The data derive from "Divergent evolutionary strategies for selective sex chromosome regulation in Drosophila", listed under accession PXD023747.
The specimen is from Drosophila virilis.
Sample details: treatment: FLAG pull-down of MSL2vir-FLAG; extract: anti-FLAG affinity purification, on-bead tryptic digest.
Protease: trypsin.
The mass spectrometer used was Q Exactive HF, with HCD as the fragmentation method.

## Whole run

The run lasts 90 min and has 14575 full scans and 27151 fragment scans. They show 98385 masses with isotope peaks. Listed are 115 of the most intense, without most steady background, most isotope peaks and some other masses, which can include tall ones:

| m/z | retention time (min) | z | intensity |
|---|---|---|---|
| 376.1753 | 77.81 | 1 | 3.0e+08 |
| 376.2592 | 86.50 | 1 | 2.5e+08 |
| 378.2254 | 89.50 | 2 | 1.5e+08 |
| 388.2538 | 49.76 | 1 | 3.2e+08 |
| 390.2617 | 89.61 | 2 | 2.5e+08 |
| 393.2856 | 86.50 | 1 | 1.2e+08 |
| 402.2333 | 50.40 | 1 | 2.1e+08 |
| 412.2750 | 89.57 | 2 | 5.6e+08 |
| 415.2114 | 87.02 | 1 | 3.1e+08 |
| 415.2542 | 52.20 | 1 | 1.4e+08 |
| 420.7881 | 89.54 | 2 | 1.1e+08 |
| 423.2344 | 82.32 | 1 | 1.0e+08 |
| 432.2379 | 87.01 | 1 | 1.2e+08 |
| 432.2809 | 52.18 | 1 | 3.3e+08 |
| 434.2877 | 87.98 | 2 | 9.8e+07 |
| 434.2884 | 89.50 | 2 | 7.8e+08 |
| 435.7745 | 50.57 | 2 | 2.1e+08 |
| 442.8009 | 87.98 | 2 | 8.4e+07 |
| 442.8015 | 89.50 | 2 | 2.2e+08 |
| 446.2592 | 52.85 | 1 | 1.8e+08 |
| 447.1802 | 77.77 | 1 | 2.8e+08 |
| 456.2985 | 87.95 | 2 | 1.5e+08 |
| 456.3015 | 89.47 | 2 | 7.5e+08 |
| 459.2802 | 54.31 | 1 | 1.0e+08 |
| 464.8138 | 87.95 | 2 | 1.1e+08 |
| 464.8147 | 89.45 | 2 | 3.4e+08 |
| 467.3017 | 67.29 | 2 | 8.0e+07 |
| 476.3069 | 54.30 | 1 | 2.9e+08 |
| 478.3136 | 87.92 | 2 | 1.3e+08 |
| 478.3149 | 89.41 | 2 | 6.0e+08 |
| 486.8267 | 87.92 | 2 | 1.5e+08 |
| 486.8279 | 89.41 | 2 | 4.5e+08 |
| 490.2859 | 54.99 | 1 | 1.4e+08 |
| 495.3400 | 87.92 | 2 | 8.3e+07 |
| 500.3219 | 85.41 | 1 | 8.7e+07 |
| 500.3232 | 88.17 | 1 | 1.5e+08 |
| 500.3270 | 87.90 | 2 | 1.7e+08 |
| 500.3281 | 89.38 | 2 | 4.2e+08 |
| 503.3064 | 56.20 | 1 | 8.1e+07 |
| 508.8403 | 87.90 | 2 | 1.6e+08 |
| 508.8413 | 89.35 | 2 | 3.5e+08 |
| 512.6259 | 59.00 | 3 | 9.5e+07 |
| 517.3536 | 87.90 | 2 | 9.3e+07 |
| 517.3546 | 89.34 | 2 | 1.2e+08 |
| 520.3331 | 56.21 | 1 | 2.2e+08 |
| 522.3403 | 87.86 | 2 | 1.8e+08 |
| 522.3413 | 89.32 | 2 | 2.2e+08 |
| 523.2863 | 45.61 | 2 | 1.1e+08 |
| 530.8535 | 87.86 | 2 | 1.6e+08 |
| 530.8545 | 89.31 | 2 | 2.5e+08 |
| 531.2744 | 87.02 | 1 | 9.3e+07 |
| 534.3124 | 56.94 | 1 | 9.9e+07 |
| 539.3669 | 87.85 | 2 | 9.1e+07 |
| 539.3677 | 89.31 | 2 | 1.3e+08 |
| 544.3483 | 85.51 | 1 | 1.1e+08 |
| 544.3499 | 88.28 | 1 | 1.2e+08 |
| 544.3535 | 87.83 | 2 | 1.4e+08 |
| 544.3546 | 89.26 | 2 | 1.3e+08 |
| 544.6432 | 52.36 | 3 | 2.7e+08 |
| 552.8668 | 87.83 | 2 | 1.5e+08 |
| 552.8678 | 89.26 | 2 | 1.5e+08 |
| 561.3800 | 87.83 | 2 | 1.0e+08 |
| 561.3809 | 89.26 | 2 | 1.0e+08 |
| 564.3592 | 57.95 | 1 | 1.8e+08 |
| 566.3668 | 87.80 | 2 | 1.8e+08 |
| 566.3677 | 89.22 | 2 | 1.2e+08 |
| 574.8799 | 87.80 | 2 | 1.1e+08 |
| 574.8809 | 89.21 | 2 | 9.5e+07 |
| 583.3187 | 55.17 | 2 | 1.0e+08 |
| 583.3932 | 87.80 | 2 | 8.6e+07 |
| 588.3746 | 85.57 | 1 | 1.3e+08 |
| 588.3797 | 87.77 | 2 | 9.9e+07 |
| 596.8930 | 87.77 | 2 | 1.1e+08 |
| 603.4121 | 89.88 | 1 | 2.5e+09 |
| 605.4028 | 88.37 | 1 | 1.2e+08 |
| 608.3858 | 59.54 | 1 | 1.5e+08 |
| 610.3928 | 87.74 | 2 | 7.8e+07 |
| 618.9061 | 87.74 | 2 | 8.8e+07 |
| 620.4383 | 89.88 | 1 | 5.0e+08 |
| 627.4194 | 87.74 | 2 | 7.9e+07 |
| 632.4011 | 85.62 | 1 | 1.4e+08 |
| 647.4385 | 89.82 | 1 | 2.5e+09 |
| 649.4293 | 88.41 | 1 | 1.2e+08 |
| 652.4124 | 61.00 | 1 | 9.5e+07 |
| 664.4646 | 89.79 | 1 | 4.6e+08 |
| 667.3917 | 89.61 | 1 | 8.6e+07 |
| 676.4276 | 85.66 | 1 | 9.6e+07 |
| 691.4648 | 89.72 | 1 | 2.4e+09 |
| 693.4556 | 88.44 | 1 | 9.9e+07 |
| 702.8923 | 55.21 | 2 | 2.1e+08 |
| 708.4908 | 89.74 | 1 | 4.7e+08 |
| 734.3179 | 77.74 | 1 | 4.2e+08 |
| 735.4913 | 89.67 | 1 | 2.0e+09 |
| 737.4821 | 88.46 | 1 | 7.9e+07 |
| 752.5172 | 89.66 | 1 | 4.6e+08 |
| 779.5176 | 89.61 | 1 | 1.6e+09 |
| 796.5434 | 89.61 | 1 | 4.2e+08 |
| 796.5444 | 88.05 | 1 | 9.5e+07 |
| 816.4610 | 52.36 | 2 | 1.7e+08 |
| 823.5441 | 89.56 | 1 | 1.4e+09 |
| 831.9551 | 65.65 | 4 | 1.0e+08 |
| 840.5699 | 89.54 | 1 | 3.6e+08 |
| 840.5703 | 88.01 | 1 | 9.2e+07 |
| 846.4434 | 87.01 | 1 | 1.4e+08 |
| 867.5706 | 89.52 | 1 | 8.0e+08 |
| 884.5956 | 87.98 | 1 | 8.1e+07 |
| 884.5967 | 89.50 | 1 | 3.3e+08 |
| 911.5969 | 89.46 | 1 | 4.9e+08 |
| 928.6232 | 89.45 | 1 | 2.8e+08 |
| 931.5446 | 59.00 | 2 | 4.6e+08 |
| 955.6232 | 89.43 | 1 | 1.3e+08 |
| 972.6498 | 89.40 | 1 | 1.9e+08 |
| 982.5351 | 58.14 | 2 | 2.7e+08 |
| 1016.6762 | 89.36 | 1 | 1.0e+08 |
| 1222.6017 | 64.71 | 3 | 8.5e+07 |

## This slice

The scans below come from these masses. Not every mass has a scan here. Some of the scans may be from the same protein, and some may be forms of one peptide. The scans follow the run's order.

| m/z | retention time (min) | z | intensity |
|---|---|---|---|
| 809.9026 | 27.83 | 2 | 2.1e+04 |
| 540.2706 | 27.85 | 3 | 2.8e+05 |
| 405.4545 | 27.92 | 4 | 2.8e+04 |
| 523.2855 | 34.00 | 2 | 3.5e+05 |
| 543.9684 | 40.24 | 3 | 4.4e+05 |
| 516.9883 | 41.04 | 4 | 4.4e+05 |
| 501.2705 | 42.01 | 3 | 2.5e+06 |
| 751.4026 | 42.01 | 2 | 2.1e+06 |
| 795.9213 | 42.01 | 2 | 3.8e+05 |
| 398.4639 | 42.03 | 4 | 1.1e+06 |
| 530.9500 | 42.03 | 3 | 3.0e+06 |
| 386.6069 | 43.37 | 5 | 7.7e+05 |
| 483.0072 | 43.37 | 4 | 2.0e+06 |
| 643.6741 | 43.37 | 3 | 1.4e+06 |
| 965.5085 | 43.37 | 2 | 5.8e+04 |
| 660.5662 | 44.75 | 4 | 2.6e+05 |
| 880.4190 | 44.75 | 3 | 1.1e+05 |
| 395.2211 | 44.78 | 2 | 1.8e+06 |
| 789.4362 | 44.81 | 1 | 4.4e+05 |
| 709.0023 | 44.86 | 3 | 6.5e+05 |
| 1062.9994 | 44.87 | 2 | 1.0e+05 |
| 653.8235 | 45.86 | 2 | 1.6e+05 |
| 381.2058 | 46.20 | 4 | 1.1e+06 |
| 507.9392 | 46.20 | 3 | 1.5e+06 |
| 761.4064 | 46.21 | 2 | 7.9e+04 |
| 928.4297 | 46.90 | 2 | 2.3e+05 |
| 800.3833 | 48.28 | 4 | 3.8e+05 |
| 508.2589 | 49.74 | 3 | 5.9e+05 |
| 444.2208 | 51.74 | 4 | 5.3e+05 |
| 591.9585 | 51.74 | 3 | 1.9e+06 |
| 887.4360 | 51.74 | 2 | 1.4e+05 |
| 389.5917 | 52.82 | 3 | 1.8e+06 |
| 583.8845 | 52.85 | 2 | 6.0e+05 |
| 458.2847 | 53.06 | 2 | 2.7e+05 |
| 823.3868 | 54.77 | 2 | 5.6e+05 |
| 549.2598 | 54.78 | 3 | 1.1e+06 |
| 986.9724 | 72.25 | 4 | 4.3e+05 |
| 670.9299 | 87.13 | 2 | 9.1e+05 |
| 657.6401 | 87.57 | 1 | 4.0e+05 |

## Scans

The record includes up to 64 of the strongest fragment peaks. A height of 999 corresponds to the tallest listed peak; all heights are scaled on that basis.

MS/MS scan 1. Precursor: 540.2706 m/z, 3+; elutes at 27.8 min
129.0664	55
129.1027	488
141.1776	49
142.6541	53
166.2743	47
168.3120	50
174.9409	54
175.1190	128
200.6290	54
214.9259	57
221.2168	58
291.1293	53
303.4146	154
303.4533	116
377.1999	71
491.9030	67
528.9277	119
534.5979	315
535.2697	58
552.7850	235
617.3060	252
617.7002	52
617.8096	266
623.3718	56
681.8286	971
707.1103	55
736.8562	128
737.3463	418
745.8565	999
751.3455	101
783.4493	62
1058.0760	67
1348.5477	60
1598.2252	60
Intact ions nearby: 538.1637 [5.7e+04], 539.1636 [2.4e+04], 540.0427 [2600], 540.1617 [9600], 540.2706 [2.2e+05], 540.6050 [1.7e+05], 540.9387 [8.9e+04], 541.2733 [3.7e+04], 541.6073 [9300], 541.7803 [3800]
Assignments:
  175.12 y1 +R
  377.20 y3 +AM
  552.79 y9²⁺
  617.31 y10²⁺ +E
  681.83 y11²⁺ +E
  745.86 y12²⁺ +Q
  736.86 y12-H2O²⁺
  737.35 y12-NH3²⁺
  534.60 parent-NH3³⁺
  617.81 y10²⁺ isotope
Leading candidate: KQEESVQRQEAMR
ID confidence: confident
From: AAA+ ATPase domain-containing protein (Dvir\GJ23507, B4LWT4)

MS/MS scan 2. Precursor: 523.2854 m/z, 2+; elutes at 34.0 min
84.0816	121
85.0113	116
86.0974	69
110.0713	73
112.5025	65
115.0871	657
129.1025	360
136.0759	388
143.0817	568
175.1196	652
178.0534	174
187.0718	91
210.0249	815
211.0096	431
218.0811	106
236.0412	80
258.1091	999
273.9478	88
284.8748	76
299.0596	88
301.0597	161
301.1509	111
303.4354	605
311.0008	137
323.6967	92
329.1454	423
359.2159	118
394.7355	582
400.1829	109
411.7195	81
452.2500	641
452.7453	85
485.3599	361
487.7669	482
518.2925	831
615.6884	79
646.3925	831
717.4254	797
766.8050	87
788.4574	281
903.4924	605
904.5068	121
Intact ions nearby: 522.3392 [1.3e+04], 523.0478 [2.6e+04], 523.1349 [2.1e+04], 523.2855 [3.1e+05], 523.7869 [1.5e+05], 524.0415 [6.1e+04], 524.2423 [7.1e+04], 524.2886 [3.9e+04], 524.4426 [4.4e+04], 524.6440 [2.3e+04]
Assignments:
  175.12 y1 +R
  518.29 y4 +TLE
  646.39 y5 +K
  323.70 y5²⁺
  717.43 y6 +A
  359.22 y6²⁺
  788.46 y7 +A
  394.74 y7²⁺
  903.49 y8 +D
  452.25 y8²⁺
  487.77 y9²⁺ +A
  143.08 b2 +AA
  258.11 b3 +D
  329.15 b4 +A
  400.18 b5 +A
  115.09 a2
  301.15 a4
  187.07 int(AD)
  84.08 imm(K-NH3)
  86.10 imm(L/I)
Leading candidate: AADAAKTLER
ID confidence: confident
From: AAA+ ATPase domain-containing protein (Dvir\GJ23507, B4LWT4)

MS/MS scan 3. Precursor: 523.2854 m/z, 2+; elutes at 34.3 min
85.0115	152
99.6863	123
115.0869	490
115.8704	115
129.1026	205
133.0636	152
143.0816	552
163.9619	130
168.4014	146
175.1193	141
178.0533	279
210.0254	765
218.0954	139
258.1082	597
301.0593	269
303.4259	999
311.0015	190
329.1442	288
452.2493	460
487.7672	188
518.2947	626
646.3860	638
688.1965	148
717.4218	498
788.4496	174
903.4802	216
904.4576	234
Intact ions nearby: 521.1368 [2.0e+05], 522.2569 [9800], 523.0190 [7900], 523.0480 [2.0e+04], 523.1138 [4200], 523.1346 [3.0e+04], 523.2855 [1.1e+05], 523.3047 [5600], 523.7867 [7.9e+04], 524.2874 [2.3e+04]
Same precursor as scan 2 and at about the same time. Shared peaks include that scan's y1, y4, y5, y6, y7, y8, y8²⁺ and y9²⁺.
Assignments:
  175.12 y1 +R
  518.29 y4 +TLE
  646.39 y5 +K
  717.42 y6 +A
  788.45 y7 +A
  903.48 y8 +D
  452.25 y8²⁺
  487.77 y9²⁺ +A
  143.08 b2 +AA
  258.11 b3 +D
  329.14 b4 +A
  115.09 a2
Leading candidate: AADAAKTLER
ID confidence: confident
From: AAA+ ATPase domain-containing protein (Dvir\GJ23507, B4LWT4)

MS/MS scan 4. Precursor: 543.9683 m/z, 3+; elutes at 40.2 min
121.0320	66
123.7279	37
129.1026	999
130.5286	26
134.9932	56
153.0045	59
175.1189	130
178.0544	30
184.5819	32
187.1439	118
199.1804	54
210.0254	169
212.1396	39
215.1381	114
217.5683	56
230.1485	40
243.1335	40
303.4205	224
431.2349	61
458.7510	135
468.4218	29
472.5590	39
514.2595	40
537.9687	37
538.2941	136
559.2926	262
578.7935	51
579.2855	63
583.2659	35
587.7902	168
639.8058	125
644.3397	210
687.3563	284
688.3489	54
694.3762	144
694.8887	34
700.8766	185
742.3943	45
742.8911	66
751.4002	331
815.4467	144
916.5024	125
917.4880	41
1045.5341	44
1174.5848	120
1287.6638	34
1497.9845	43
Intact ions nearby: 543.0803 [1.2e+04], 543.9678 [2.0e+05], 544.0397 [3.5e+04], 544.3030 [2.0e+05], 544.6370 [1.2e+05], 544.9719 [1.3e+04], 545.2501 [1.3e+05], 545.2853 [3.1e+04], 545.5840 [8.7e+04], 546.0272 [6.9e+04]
Assignments:
  175.12 y1 +R
  431.23 y3 +QQ
  559.29 y4 +Q
  687.36 y5 +Q
  916.50 y7 +TK
  458.75 y7²⁺
  1045.53 y8 +E
  1174.58 y9 +E
  587.79 y9²⁺
  1287.66 y10 +I
  644.34 y10²⁺
  700.88 y11²⁺ +L
  751.40 y12²⁺ +T
  230.15 b2 +KT
  815.45 b7
  514.26 y8-H2O²⁺
  578.79 y9-H2O²⁺
  579.29 y9-NH3²⁺
  742.39 y12-H2O²⁺
  742.89 y12-NH3²⁺
  212.14 b2-H2O
  537.97 parent-H2O³⁺
  538.29 parent-NH3³⁺
  187.14 int(TL-CO)
  215.14 int(TL)
  243.13 int(IE)
Leading candidate: KTLIEETKQQQQR
ID confidence: confident
From: AAA+ ATPase domain-containing protein (Dvir\GJ23507, B4LWT4)

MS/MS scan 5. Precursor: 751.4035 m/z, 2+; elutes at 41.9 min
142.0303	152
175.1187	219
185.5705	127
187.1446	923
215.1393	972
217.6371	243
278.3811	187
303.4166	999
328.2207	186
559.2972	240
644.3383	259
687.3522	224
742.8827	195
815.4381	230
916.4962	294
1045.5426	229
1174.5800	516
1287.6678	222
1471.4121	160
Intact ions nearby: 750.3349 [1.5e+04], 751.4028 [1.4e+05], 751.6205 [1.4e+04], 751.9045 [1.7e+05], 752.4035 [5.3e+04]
Against scan 4, this peptide measures about 128.09 Da lighter. Shared peaks include that scan's y1, y4, y7, y8, y9, y10 and y10²⁺. Shifted by that mass: that scan's b7 to 687.35 (b6 here).
Assignments:
  175.12 y1 +R
  559.30 y4 +QQQ
  916.50 y7 +TKQ
  1045.54 y8 +E
  1174.58 y9 +E
  1287.67 y10 +I
  644.34 y10²⁺
  215.14 b2 +TL
  328.22 b3 +I
  687.35 b6 +EET
  815.44 b7 +K
  187.14 a2
  742.88 parent-NH3²⁺
Leading candidate: TLIEETKQQQQR
ID confidence: confident
From: AAA+ ATPase domain-containing protein (Dvir\GJ23507, B4LWT4)

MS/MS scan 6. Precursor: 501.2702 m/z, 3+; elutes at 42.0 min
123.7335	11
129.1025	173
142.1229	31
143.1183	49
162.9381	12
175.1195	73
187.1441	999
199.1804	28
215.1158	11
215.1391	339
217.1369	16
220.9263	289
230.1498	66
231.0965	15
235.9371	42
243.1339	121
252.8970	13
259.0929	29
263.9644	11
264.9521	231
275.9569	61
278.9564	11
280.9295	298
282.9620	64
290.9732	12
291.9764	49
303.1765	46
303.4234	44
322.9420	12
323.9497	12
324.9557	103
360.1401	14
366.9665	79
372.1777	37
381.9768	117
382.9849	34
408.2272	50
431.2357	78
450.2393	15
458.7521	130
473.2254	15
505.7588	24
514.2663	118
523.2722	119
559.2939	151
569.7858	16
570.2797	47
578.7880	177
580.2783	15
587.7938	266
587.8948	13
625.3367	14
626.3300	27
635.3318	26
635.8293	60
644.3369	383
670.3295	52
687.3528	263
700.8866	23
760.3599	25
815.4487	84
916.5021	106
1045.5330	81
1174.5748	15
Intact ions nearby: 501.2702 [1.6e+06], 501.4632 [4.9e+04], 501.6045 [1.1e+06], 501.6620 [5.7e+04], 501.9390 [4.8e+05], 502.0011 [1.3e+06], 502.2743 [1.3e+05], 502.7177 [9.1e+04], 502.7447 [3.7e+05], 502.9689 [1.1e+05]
The same neutral mass as scan 5, in a different charge state and at about the same time. Recurring here: that scan's b6, b7, y1, y4, y7, y8, y9 and y10²⁺.
Assignments:
  175.12 y1 +R
  303.18 y2 +Q
  431.24 y3 +Q
  559.29 y4 +Q
  916.50 y7 +TKQ
  458.75 y7²⁺
  1045.53 y8 +E
  523.27 y8²⁺
  1174.57 y9 +E
  587.79 y9²⁺
  644.34 y10²⁺ +I
  700.89 y11²⁺ +L
  215.14 b2 +TL
  687.35 b6
  815.45 b7 +K
  408.23 b7²⁺
  670.33 y5-NH3
  450.24 y7-NH3²⁺
  514.27 y8-H2O²⁺
  578.79 y9-H2O²⁺
  635.33 y10-H2O²⁺
  635.83 y10-NH3²⁺
  187.14 a2
  230.15 int(TK)
  231.10 int(ET)
  243.13 int(IE)
  259.09 int(EE)
  360.14 int(EET)
  372.18 int(IEE)
  473.23 int(IEET)
Leading candidate: TLIEETKQQQQR
ID confidence: confident
From: AAA+ ATPase domain-containing protein (Dvir\GJ23507, B4LWT4)

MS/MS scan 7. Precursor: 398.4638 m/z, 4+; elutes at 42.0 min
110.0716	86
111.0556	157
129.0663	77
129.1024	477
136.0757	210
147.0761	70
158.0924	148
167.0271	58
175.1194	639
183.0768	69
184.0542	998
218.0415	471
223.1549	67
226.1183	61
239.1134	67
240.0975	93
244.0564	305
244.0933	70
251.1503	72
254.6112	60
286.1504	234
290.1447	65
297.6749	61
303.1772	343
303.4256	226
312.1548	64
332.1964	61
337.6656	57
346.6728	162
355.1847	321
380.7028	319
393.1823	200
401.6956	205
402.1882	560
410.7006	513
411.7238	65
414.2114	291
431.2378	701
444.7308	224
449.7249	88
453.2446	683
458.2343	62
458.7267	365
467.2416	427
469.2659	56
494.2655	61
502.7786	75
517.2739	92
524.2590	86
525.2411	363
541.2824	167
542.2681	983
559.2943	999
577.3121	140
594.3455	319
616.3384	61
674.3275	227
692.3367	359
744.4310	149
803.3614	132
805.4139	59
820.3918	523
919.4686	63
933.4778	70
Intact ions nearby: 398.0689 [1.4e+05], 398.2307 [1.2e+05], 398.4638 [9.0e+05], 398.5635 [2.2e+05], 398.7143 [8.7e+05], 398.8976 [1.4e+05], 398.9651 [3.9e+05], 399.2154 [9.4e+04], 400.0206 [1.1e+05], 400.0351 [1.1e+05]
Assignments:
  175.12 y1 +R
  303.18 y2 +Q
  431.24 y3 +Q
  559.29 y4 +Q
  577.31 b4
  692.34 b5 +D
  346.67 b5²⁺
  820.39 b6 +Q
  410.70 b6²⁺
  933.48 b7 +L
  467.24 b7²⁺
  158.09 y1-NH3
  286.15 y2-NH3
  414.21 y3-NH3
  541.28 y4-H2O
  542.27 y4-NH3
  674.33 b5-H2O
  337.67 b5-H2O²⁺
  803.36 b6-NH3
  401.70 b6-H2O²⁺
  402.19 b6-NH3²⁺
  458.23 b7-H2O²⁺
  458.73 b7-NH3²⁺
  244.09 int(DQ)
  136.08 imm(Y)
Leading candidate: KRYEDQLVQQQR
ID confidence: confident
From: AAA+ ATPase domain-containing protein (Dvir\GJ23507, B4LWT4)

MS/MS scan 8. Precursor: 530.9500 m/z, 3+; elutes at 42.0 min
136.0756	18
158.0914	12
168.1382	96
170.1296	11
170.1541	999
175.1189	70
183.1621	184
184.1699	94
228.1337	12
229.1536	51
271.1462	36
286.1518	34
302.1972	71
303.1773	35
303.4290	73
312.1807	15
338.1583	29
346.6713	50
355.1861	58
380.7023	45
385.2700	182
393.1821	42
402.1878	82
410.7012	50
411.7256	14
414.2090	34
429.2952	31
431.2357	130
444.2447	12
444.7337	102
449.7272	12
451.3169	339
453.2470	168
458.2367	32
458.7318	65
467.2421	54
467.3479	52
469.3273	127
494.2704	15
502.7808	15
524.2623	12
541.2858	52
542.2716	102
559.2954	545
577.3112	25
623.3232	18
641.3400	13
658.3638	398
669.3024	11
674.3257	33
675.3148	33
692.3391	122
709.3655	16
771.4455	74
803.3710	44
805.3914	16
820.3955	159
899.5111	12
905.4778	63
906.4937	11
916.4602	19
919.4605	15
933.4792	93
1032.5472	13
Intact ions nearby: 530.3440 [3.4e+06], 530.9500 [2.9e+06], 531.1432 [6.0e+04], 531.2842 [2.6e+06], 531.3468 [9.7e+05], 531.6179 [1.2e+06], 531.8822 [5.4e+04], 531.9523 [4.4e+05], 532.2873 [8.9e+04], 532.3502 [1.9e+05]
Same neutral mass as scan 7, in a different charge state and at about the same time. Shared peaks include that scan's b6, b6²⁺, b7, b7²⁺, y1, y2, y3 and y4.
Assignments:
  175.12 y1 +R
  303.18 y2 +Q
  431.24 y3 +Q
  559.30 y4 +Q
  658.36 y5 +V
  771.45 y6 +L
  899.51 y7 +Q
  577.31 b4
  692.34 b5 +D
  346.67 b5²⁺
  820.40 b6 +Q
  410.70 b6²⁺
  933.48 b7 +L
  467.24 b7²⁺
  1032.55 b8 +V
  158.09 y1-NH3
  286.15 y2-NH3
  414.21 y3-NH3
  541.29 y4-H2O
  542.27 y4-NH3
  641.34 y5-NH3
  674.33 b5-H2O
  675.31 b5-NH3
  338.16 b5-NH3²⁺
  803.37 b6-NH3
  402.19 b6-NH3²⁺
  916.46 b7-NH3
  458.24 b7-H2O²⁺
  458.73 b7-NH3²⁺
  228.13 int(VQ)
  136.08 imm(Y)
Leading candidate: KRYEDQLVQQQR
ID confidence: confident
From: AAA+ ATPase domain-containing protein (Dvir\GJ23507, B4LWT4)

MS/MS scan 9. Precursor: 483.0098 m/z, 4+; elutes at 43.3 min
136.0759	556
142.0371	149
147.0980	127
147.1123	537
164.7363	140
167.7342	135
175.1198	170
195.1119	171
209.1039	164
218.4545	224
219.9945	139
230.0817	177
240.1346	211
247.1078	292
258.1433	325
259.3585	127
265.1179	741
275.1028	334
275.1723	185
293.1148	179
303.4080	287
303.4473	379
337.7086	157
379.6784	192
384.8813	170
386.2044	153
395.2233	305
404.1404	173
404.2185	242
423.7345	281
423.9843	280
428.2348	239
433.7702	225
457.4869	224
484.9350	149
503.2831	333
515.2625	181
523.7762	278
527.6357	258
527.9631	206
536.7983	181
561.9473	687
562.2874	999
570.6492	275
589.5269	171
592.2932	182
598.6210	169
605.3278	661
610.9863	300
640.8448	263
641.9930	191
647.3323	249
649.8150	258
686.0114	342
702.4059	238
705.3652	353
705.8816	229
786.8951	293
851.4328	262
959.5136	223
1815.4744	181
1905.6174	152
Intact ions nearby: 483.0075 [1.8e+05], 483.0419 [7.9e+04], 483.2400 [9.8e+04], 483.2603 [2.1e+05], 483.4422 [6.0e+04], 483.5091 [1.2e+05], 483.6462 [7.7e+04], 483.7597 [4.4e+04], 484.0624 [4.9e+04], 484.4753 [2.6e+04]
Assignments:
  147.11 y1 +K
  275.17 y2 +Q
  404.22 y3 +E
  503.28 y4 +V
  702.41 y6 +AK
  959.51 y8 +EQ
  536.80 y9²⁺ +I
  605.33 y10²⁺ +H
  640.84 y11²⁺ +A
  705.37 y12²⁺ +E
  786.90 y13²⁺ +Y
  851.43 y14²⁺ +E
  649.82 b11²⁺
  258.14 y2-NH3
  386.20 y3-H2O
  136.08 imm(Y)
Leading candidate: VKEYEAHIEQAKVEQK
ID confidence: confident
From: AAA+ ATPase domain-containing protein (Dvir\GJ23507, B4LWT4)

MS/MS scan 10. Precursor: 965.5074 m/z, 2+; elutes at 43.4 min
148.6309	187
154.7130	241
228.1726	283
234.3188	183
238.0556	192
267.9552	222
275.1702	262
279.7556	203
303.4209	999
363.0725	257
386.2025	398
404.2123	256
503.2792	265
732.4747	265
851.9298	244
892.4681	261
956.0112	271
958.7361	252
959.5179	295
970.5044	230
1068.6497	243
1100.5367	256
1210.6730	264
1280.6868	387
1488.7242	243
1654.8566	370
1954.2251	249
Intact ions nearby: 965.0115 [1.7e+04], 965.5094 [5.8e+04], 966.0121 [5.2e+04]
Assignments:
  275.17 y2 +QK
  404.21 y3 +E
  503.28 y4 +V
  959.52 y8
  1280.69 y11 +AHI
  228.17 b2 +VK
  970.50 b8
  1654.86 b14
  386.20 y3-H2O
  956.01 parent-H2O²⁺
Leading candidate: VKEYEAHIEQAKVEQK at M+1
ID confidence: fairly confident
From: AAA+ ATPase domain-containing protein (Dvir\GJ23507, B4LWT4)

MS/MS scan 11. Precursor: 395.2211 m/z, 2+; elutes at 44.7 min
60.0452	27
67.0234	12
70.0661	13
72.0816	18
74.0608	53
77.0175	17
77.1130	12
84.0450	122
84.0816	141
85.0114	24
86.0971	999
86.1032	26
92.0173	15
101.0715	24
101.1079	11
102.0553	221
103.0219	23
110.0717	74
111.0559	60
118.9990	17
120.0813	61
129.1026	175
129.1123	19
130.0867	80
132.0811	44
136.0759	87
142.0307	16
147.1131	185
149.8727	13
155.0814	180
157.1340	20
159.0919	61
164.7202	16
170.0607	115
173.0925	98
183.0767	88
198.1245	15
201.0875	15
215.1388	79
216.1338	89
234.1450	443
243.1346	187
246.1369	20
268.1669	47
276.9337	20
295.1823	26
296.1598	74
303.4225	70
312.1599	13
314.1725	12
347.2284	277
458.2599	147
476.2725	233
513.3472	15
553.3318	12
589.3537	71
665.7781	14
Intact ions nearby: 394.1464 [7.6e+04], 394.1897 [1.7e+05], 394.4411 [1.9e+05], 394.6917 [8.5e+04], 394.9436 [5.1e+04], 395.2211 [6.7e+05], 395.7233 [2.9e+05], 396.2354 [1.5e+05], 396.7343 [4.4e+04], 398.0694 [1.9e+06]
Assignments:
  147.11 y1 +K
  234.15 y2 +S
  347.23 y3 +L
  476.27 y4 +E
  589.35 y5 +L
  295.18 y5²⁺
  201.09 b2 +EA
  314.17 b3 +L
  129.10 y1-H2O
  130.09 y1-NH3
  216.13 y2-H2O
  458.26 y4-H2O
  183.08 b2-H2O
  296.16 b3-H2O
  102.06 a1
  173.09 a2
  215.14 int(LE-CO)
  243.13 int(LE)
  60.05 imm(S)
  84.05 imm(E-H2O)
  84.08 imm(K-NH3)
  86.10 imm(L/I)
  101.11 imm(K)
Leading candidate: EALELSK
ID confidence: fairly confident
From: AAA+ ATPase domain-containing protein (Dvir\GJ23507, B4LWT4)

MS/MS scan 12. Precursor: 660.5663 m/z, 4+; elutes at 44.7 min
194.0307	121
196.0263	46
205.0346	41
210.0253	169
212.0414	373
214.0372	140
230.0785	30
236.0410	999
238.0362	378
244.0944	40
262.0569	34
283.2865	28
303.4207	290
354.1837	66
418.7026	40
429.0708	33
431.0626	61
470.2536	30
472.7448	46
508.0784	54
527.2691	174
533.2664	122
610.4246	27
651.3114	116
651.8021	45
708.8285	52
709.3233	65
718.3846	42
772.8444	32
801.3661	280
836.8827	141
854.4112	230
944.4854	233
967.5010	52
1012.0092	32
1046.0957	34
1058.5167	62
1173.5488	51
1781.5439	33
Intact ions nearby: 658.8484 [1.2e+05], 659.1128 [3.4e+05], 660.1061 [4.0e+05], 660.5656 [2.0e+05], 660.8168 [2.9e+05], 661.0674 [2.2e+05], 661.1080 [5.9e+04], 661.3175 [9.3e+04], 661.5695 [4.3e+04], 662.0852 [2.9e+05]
Assignments:
  533.27 y5
  718.38 y7 +GK
  944.49 y9 +PE
  472.74 y9²⁺
  1058.52 y10 +N
  1173.55 y11 +D
  651.31 y13²⁺ +GA
  708.83 y14²⁺ +D
  772.84 y16²⁺ +GA
  801.37 y17²⁺ +G
  836.88 y18²⁺ +A
  527.27 b4
  854.41 b7 +PTE
  967.50 b8 +L
  354.18 b6-H2O²⁺
  418.70 b7-H2O²⁺
  244.09 int(GAD)
Leading candidate: NRQQPTELAGGADGADNPEGKTAGER
ID confidence: fairly confident
From: AAA+ ATPase domain-containing protein (Dvir\GJ23507, B4LWT4)

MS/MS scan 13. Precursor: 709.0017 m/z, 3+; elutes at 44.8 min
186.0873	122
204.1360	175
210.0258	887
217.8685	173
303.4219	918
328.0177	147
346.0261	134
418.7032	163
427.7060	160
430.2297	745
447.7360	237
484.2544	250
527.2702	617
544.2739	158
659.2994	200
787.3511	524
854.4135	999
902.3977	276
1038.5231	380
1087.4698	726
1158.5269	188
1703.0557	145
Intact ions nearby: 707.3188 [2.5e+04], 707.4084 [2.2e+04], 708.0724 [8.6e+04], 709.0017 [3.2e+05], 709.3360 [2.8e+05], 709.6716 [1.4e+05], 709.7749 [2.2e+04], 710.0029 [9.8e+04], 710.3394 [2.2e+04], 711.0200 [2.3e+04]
Relative to scan 12, the neutral mass is about 514.25 Da lighter. Recurring here: that scan's b4 and b7. Shifted by that mass: that scan's y7 to 204.14 (y2 here), y9 to 430.23 (y4 here), y10 to 544.27 (y5 here), y11 to 659.30 (y6 here).
Assignments:
  204.14 y2 +GK
  430.23 y4 +PE
  544.27 y5 +N
  659.30 y6 +D
  787.35 y8 +GA
  902.40 y9 +D
  1087.47 y12 +GGA
  527.27 b4
  854.41 b7 +PTE
  427.71 b7²⁺
  484.25 b8²⁺ +L
  1038.52 b9 +A
  418.70 b7-H2O²⁺
  186.09 int(AGG)
Leading candidate: NRQQPTELAGGADGADNPEGK
ID confidence: confident
From: AAA+ ATPase domain-containing protein (Dvir\GJ23507, B4LWT4)

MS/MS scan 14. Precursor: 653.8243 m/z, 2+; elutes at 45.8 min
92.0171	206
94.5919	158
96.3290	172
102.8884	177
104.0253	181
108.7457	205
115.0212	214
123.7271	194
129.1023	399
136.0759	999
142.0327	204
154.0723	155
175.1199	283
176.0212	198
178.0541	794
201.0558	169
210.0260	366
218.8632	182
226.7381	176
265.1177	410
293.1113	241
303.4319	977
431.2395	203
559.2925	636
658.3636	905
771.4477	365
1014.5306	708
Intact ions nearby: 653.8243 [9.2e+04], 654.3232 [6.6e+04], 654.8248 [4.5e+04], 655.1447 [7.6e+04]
Relative to scan 7, the neutral mass is about 284.19 Da lighter. Recurring here: that scan's y1, y3 and y4. Moved by the same mass: scan 7's b4 to 293.11 (b2 here).
Assignments:
  175.12 y1 +R
  431.24 y3 +QQ
  559.29 y4 +Q
  658.36 y5 +V
  771.45 y6 +L
  1014.53 y8 +DQ
  293.11 b2 +YE
  265.12 a2
  136.08 imm(Y)
Leading candidate: YEDQLVQQQR
ID confidence: confident
From: AAA+ ATPase domain-containing protein (Dvir\GJ23507, B4LWT4)

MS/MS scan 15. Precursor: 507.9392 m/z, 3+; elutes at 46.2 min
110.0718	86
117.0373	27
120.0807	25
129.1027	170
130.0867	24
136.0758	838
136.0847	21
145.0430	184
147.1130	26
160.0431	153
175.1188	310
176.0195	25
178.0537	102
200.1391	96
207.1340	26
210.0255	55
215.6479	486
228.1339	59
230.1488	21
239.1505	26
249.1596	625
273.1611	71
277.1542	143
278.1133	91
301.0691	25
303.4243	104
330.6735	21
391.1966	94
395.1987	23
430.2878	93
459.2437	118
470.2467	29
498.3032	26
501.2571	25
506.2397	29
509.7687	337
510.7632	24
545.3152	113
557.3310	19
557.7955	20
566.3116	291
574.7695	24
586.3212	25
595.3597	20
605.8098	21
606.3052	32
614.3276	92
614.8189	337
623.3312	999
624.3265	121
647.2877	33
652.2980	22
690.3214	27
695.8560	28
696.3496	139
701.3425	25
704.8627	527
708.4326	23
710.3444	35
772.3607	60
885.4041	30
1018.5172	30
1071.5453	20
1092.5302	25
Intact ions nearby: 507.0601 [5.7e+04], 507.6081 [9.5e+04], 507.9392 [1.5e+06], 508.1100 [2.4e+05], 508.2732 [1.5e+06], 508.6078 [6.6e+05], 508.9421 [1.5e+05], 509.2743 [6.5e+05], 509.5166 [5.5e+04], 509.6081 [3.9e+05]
Assignments:
  175.12 y1 +R
  430.29 y3 +VR
  215.65 y3²⁺
  545.32 y4 +D
  273.16 y4²⁺
  330.67 y5²⁺ +D
  395.20 y6²⁺ +E
  459.24 y7²⁺ +K
  1018.52 y8 +T
  509.77 y8²⁺
  566.31 y9²⁺ +L
  623.33 y10²⁺ +N
  704.86 y11²⁺ +Y
  470.25 y11³⁺
  277.15 b2 +LY
  391.20 b3 +N
  1092.53 b9
  207.13 y3-NH3²⁺
  772.36 y6-NH3
  501.26 y8-NH3²⁺
  557.80 y9-NH3²⁺
  614.33 y10-H2O²⁺
  614.82 y10-NH3²⁺
  695.86 y11-H2O²⁺
  696.35 y11-NH3²⁺
  249.16 a2
  200.14 int(NL-CO)
  228.13 int(NL)
  230.15 int(TK)
  278.11 int(YN)
  136.08 imm(Y)
Leading candidate: LYNLTKEDDVRR
ID confidence: confident
From: 40S ribosomal protein S6 (Dvir\GJ15976, B4MAT3)

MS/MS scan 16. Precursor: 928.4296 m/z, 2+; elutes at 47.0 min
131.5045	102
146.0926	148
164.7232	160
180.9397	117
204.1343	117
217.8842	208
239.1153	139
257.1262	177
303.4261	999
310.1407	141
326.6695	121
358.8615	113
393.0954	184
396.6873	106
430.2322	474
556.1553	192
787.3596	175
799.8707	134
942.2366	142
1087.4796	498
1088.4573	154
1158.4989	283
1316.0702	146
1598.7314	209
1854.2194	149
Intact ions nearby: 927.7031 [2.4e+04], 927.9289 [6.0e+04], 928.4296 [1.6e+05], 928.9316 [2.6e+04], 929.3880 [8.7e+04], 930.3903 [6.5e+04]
Assignments:
  204.13 y2 +GK
  430.23 y4 +PE
  787.36 y8
  1087.48 y12
  1158.50 y13 +A
  1598.73 y17
  799.87 y17²⁺
  257.13 b2 +QQ
  239.12 b2-H2O
Leading candidate: QQPTELAGGADGADNPEGK at M+1
ID confidence: fairly confident
From: AAA+ ATPase domain-containing protein (Dvir\GJ23507, B4LWT4)

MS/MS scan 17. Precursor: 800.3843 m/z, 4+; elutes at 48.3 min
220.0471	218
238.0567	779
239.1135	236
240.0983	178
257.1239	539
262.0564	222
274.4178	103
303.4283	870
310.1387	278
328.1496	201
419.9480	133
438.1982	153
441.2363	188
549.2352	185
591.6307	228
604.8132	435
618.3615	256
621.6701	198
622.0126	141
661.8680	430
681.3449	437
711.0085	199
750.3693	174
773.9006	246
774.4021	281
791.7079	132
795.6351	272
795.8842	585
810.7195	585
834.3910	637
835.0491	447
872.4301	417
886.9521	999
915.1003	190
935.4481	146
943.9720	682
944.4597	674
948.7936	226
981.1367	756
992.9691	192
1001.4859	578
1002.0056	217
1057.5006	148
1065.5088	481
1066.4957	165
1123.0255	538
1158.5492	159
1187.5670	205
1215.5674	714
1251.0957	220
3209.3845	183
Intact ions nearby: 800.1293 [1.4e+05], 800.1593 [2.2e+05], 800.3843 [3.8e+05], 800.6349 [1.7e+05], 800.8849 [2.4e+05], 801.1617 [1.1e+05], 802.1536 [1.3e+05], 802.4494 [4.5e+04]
Assignments:
  618.36 y5
  681.34 y13²⁺
  773.90 y15²⁺ +GK
  886.95 y17²⁺ +PE
  591.63 y17³⁺
  943.97 y18²⁺ +N
  1001.49 y19²⁺ +D
  1065.51 y21²⁺ +GA
  1123.03 y22²⁺ +D
  1158.55 y23²⁺ +A
  791.71 y24³⁺ +G
  1215.57 y25²⁺ +G
  810.72 y25³⁺
  1251.10 y26²⁺ +A
  834.39 y26³⁺
  915.10 y28³⁺ +EL
  948.79 y29³⁺ +T
  981.14 y30³⁺ +P
  257.12 b2 +QQ
  992.97 y19-NH3²⁺
  239.11 b2-H2O
  240.10 b2-NH3
  438.20 b4-NH3
  750.37 b7-H2O
  935.45 b10-H2O
  795.64 parent-H2O⁴⁺
  795.88 parent-NH3⁴⁺
  310.14 int(PTE-H2O)
  328.15 int(PTE)
  441.24 int(PTEL)
  774.40 y15²⁺ isotope
Leading candidate: QQPTELAGGADGADNPEGKTAGERGGDTQLTR at M+1
ID confidence: fairly confident
From: AAA+ ATPase domain-containing protein (Dvir\GJ23507, B4LWT4)

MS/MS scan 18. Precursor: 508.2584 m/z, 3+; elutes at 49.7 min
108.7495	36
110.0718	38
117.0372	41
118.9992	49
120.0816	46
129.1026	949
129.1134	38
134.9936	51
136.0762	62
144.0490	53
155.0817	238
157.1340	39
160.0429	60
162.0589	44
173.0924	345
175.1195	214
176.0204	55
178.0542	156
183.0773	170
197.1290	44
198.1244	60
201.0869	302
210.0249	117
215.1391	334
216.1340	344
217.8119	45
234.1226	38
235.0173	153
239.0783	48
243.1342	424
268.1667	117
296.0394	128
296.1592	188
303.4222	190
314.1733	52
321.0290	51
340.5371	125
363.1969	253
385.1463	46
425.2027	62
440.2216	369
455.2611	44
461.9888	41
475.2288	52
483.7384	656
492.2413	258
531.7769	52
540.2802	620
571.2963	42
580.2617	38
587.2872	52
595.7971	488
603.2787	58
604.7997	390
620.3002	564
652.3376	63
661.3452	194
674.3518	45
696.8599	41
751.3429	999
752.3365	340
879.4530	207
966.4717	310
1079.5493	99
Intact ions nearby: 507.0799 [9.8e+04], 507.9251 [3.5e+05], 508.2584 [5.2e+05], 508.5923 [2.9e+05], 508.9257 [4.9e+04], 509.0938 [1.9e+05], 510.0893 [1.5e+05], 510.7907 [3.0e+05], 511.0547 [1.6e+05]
Assignments:
  175.12 y1 +R
  363.20 y3 +ST
  492.24 y4 +E
  620.30 y5 +Q
  751.34 y6 +M
  440.22 y7²⁺ +K
  966.47 y8 +S
  483.74 y8²⁺
  1079.55 y9 +L
  540.28 y9²⁺
  604.80 y10²⁺ +E
  661.35 y11²⁺ +L
  696.86 y12²⁺ +A
  201.09 b2 +EA
  314.17 b3 +L
  603.28 y5-NH3
  475.23 y8-NH3²⁺
  595.80 y10-H2O²⁺
  652.34 y11-H2O²⁺
  183.08 b2-H2O
  296.16 b3-H2O
  425.20 b4-H2O
  173.09 a2
  198.12 int(SK-H2O)
  215.14 int(LE-CO)
  216.13 int(SK)
  243.13 int(LE)
  129.11 imm(R)
Leading candidate: EALELSKMQESTR at M+1
ID confidence: confident
From: AAA+ ATPase domain-containing protein (Dvir\GJ23507, B4LWT4)

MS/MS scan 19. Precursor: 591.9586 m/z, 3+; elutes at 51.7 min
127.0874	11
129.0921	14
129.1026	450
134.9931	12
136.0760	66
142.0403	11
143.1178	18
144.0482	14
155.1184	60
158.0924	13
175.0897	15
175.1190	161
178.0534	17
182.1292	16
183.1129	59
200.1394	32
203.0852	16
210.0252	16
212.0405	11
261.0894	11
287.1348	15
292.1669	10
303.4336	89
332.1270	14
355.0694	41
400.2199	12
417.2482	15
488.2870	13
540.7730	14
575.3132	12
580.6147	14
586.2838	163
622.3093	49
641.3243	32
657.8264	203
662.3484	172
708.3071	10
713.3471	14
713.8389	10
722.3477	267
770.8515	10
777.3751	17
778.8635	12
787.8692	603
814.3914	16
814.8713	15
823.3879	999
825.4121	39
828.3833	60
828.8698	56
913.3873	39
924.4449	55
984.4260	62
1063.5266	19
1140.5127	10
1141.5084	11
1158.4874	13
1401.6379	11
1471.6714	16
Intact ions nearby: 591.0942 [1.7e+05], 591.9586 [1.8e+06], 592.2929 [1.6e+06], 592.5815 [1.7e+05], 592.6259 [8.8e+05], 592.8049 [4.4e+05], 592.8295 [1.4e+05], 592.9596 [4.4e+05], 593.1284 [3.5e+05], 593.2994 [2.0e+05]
Assignments:
  175.12 y1 +R
  417.25 y3 +LE
  488.29 y4 +A
  575.31 y5 +S
  662.35 y6 +S
  777.38 y7 +D
  924.44 y8 +F
  540.77 y9²⁺ +R
  622.31 y10²⁺ +Y
  657.83 y11²⁺ +A
  722.35 y12²⁺ +E
  787.87 y13²⁺ +M
  823.39 y14²⁺ +A
  200.14 b2 +KA
  158.09 y1-NH3
  287.13 y2-NH3
  400.22 y3-NH3
  1063.53 y9-NH3
  713.35 y12-H2O²⁺
  713.84 y12-NH3²⁺
  778.86 y13-H2O²⁺
  814.87 y14-NH3²⁺
  182.13 b2-H2O
  183.11 b2-NH3
  586.28 parent-NH3³⁺
  175.09 int(AM-CO)
  203.09 int(AM)
  261.09 int(ME)
  332.13 int(AME)
  136.08 imm(Y)
Leading candidate: KAMEAYRFDSSALER
ID confidence: confident
From: AAA+ ATPase domain-containing protein (Dvir\GJ23507, B4LWT4)

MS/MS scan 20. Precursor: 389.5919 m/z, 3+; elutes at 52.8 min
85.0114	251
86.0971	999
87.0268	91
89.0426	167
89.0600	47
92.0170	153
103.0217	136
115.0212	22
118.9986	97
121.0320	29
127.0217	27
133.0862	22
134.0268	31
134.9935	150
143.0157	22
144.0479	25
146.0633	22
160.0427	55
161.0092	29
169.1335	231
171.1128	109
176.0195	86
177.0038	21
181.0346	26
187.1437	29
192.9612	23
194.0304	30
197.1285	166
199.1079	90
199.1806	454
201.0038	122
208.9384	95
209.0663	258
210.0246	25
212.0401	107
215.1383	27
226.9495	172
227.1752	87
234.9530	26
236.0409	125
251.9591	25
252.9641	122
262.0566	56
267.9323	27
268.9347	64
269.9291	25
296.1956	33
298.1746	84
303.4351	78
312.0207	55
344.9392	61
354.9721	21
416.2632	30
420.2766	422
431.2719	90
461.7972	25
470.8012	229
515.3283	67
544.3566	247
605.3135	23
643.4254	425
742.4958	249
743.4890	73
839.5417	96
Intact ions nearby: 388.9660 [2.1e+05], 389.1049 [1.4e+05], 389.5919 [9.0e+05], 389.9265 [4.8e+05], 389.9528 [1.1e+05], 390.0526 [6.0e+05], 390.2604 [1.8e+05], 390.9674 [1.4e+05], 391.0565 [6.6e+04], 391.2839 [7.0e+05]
Assignments:
  431.27 y3 +QRK
  544.36 y4 +L
  643.43 y5 +V
  742.50 y6 +V
  839.54 y7 +P
  420.28 y7²⁺
  470.80 y8²⁺ +T
  227.18 b2 +LI
  461.80 y8-H2O²⁺
  199.18 a2
  169.13 int(PV-CO)
  171.11 int(TP-CO)
  187.14 int(IT-CO)
  197.13 int(PV)
  199.11 int(TP)
  215.14 int(IT)
  296.20 int(PVV)
  298.17 int(TPV)
  86.10 imm(L/I)
Leading candidate: LITPVVLQRK
ID confidence: confident
From: 40S ribosomal protein S6 (Dvir\GJ15976, B4MAT3)

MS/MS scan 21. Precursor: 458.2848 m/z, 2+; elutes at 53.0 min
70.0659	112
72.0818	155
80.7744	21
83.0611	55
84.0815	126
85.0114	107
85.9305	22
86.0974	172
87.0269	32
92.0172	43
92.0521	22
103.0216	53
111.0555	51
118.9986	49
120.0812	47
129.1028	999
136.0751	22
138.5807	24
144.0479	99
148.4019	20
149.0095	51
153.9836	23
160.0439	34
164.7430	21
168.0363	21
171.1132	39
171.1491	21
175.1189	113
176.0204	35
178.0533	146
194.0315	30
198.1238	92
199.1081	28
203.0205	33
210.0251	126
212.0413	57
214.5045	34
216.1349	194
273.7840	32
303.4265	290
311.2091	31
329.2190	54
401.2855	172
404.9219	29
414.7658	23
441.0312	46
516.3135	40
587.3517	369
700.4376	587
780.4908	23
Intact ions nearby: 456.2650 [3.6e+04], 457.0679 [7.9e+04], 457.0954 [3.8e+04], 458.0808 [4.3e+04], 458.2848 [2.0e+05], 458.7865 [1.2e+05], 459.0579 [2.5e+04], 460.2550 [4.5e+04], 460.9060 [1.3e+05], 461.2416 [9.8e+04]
Assignments:
  175.12 y1 +R
  587.35 y5
  700.44 y6 +L
  216.13 b2 +KS
  329.22 b3 +L
  198.12 b2-H2O
  199.11 b2-NH3
  311.21 b3-H2O
  84.08 imm(K-NH3)
  86.10 imm(L/I)
Leading candidate: KSLDLALR
ID confidence: leaning
From: Uncharacterized protein, isoform C (Dvir\GJ23051, A0A0Q9WRJ0), if the peptide is right

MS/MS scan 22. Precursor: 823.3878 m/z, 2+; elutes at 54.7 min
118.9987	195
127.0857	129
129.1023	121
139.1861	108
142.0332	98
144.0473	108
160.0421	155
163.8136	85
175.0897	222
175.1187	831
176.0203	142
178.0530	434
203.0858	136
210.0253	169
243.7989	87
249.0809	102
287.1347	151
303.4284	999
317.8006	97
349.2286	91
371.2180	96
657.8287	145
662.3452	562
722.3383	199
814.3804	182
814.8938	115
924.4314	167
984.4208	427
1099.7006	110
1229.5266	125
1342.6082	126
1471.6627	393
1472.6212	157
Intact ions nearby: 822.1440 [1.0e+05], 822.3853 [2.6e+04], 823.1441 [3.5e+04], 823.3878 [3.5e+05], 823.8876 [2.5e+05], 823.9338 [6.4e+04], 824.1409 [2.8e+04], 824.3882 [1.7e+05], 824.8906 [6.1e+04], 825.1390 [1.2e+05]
Compared with scan 19, the neutral mass is about 128.09 Da lighter. Shared peaks include scan 19's y1, y6, y8 and y11²⁺.
Assignments:
  175.12 y1 +R
  662.35 y6
  924.43 y8 +FD
  657.83 y11²⁺ +AYR
  203.09 b2 +AM
  722.34 b6
  984.42 b8 +FD
  1229.53 b11 +SSA
  1342.61 b12 +L
  1471.66 b13 +E
  287.13 y2-NH3
  175.09 a2
  814.38 parent-H2O²⁺
Leading candidate: AMEAYRFDSSALER
ID confidence: confident
From: AAA+ ATPase domain-containing protein (Dvir\GJ23507, B4LWT4)

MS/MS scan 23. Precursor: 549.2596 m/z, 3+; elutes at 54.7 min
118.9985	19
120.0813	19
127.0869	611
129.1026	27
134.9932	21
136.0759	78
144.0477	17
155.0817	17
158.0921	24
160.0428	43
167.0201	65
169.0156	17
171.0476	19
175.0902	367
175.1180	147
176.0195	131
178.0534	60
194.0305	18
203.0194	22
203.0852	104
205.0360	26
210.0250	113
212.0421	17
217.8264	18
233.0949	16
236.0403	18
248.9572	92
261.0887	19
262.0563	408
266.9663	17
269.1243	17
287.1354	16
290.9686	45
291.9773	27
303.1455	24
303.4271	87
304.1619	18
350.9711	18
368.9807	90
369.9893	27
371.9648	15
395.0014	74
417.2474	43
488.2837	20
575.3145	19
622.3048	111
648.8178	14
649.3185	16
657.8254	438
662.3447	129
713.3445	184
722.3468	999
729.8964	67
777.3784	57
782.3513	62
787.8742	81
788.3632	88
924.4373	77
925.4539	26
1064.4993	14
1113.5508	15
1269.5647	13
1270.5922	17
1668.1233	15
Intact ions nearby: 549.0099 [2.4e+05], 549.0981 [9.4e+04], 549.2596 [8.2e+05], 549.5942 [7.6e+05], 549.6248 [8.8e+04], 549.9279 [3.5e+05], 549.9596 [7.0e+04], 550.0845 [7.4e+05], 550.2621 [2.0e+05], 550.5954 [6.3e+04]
Same neutral mass as scan 22, in a different charge state and at about the same time. Recurring here: scan 22's b2, y1, y6, y8 and y11²⁺.
Assignments:
  175.12 y1 +R
  304.16 y2 +E
  417.25 y3 +L
  488.28 y4 +A
  575.31 y5 +S
  662.34 y6 +S
  777.38 y7 +D
  924.44 y8 +F
  622.30 y10²⁺ +YR
  657.83 y11²⁺ +A
  722.35 y12²⁺ +E
  787.87 y13²⁺ +M
  203.09 b2 +AM
  158.09 y1-NH3
  287.14 y2-NH3
  648.82 y11-H2O²⁺
  649.32 y11-NH3²⁺
  713.34 y12-H2O²⁺
  175.09 a2
  233.09 int(ME-CO)
  261.09 int(ME)
  120.08 imm(F)
  136.08 imm(Y)
Leading candidate: AMEAYRFDSSALER
ID confidence: confident
From: AAA+ ATPase domain-containing protein (Dvir\GJ23507, B4LWT4)

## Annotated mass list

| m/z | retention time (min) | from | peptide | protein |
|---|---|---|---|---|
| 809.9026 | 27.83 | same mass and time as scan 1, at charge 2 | KQEESVQRQEAMR | AAA+ ATPase domain-containing protein (B4LWT4) |
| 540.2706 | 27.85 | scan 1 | KQEESVQRQEAMR | AAA+ ATPase domain-containing protein (B4LWT4) |
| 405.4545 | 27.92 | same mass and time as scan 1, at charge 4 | KQEESVQRQEAMR | AAA+ ATPase domain-containing protein (B4LWT4) |
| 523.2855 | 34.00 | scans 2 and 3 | AADAAKTLER | AAA+ ATPase domain-containing protein (B4LWT4) |
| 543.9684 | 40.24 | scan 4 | KTLIEETKQQQQR | AAA+ ATPase domain-containing protein (B4LWT4) |
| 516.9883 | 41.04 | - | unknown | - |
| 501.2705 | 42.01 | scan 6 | TLIEETKQQQQR | AAA+ ATPase domain-containing protein (B4LWT4) |
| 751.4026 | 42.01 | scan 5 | TLIEETKQQQQR | AAA+ ATPase domain-containing protein (B4LWT4) |
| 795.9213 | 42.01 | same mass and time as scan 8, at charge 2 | KRYEDQLVQQQR | AAA+ ATPase domain-containing protein (B4LWT4) |
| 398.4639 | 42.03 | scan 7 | KRYEDQLVQQQR | AAA+ ATPase domain-containing protein (B4LWT4) |
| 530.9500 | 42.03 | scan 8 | KRYEDQLVQQQR | AAA+ ATPase domain-containing protein (B4LWT4) |
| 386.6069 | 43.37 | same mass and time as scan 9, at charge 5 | VKEYEAHIEQAKVEQK | AAA+ ATPase domain-containing protein (B4LWT4) |
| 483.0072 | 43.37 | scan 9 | VKEYEAHIEQAKVEQK | AAA+ ATPase domain-containing protein (B4LWT4) |
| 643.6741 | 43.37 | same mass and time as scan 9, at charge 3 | VKEYEAHIEQAKVEQK | AAA+ ATPase domain-containing protein (B4LWT4) |
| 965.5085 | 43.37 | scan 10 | VKEYEAHIEQAKVEQK at M+1 | AAA+ ATPase domain-containing protein (B4LWT4) |
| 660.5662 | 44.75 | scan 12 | NRQQPTELAGGADGADNPEGKTAGER | AAA+ ATPase domain-containing protein (B4LWT4) |
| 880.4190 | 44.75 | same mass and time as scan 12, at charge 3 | NRQQPTELAGGADGADNPEGKTAGER | AAA+ ATPase domain-containing protein (B4LWT4) |
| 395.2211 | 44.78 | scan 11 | EALELSK | AAA+ ATPase domain-containing protein (B4LWT4) |
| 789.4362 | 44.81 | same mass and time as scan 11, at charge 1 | EALELSK | AAA+ ATPase domain-containing protein (B4LWT4) |
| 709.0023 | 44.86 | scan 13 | NRQQPTELAGGADGADNPEGK | AAA+ ATPase domain-containing protein (B4LWT4) |
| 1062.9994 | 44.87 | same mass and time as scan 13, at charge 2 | NRQQPTELAGGADGADNPEGK | AAA+ ATPase domain-containing protein (B4LWT4) |
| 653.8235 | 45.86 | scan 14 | YEDQLVQQQR | AAA+ ATPase domain-containing protein (B4LWT4) |
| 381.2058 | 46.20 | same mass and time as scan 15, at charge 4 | LYNLTKEDDVRR | 40S ribosomal protein S6 (B4MAT3) |
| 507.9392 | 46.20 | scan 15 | LYNLTKEDDVRR | 40S ribosomal protein S6 (B4MAT3) |
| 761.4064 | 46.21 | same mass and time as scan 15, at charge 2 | LYNLTKEDDVRR | 40S ribosomal protein S6 (B4MAT3) |
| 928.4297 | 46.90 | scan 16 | QQPTELAGGADGADNPEGK at M+1 | AAA+ ATPase domain-containing protein (B4LWT4) |
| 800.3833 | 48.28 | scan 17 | QQPTELAGGADGADNPEGKTAGERGGDTQLTR at M+1 | AAA+ ATPase domain-containing protein (B4LWT4) |
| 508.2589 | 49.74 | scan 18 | EALELSKMQESTR at M+1 | AAA+ ATPase domain-containing protein (B4LWT4) |
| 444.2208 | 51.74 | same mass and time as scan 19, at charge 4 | KAMEAYRFDSSALER | AAA+ ATPase domain-containing protein (B4LWT4) |
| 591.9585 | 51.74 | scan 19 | KAMEAYRFDSSALER | AAA+ ATPase domain-containing protein (B4LWT4) |
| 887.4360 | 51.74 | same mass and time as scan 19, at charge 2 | KAMEAYRFDSSALER | AAA+ ATPase domain-containing protein (B4LWT4) |
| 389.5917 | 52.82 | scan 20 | LITPVVLQRK | 40S ribosomal protein S6 (B4MAT3) |
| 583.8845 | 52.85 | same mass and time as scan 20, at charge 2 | LITPVVLQRK | 40S ribosomal protein S6 (B4MAT3) |
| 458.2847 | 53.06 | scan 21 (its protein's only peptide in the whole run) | KSLDLALR (uncertain) | Uncharacterized protein, isoform C (A0A0Q9WRJ0), if the peptide is right (rests on one peptide) |
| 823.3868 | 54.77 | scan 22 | AMEAYRFDSSALER | AAA+ ATPase domain-containing protein (B4LWT4) |
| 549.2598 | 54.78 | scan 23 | AMEAYRFDSSALER | AAA+ ATPase domain-containing protein (B4LWT4) |
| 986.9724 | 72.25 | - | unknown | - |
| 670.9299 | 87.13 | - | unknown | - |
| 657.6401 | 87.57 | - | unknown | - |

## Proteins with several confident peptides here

- Scans 1, 2, 3, 4, 5, 6, 7, 8, 9, 10, 11, 12, 13, 14, 16, 17, 18, 19, 22 and 23: 15 peptides of AAA+ ATPase domain-containing protein (Dvir\GJ23507, B4LWT4). These scans cover residues 8-41, 45-69, 75-87, 95-110, 119-131, 141-152 and 160-172 of its 603 residues.
- Scans 15 and 20: 2 peptides of 40S ribosomal protein S6 (Dvir\GJ15976, B4MAT3). These scans cover residues 144-155 and 180-189 of its 248 residues.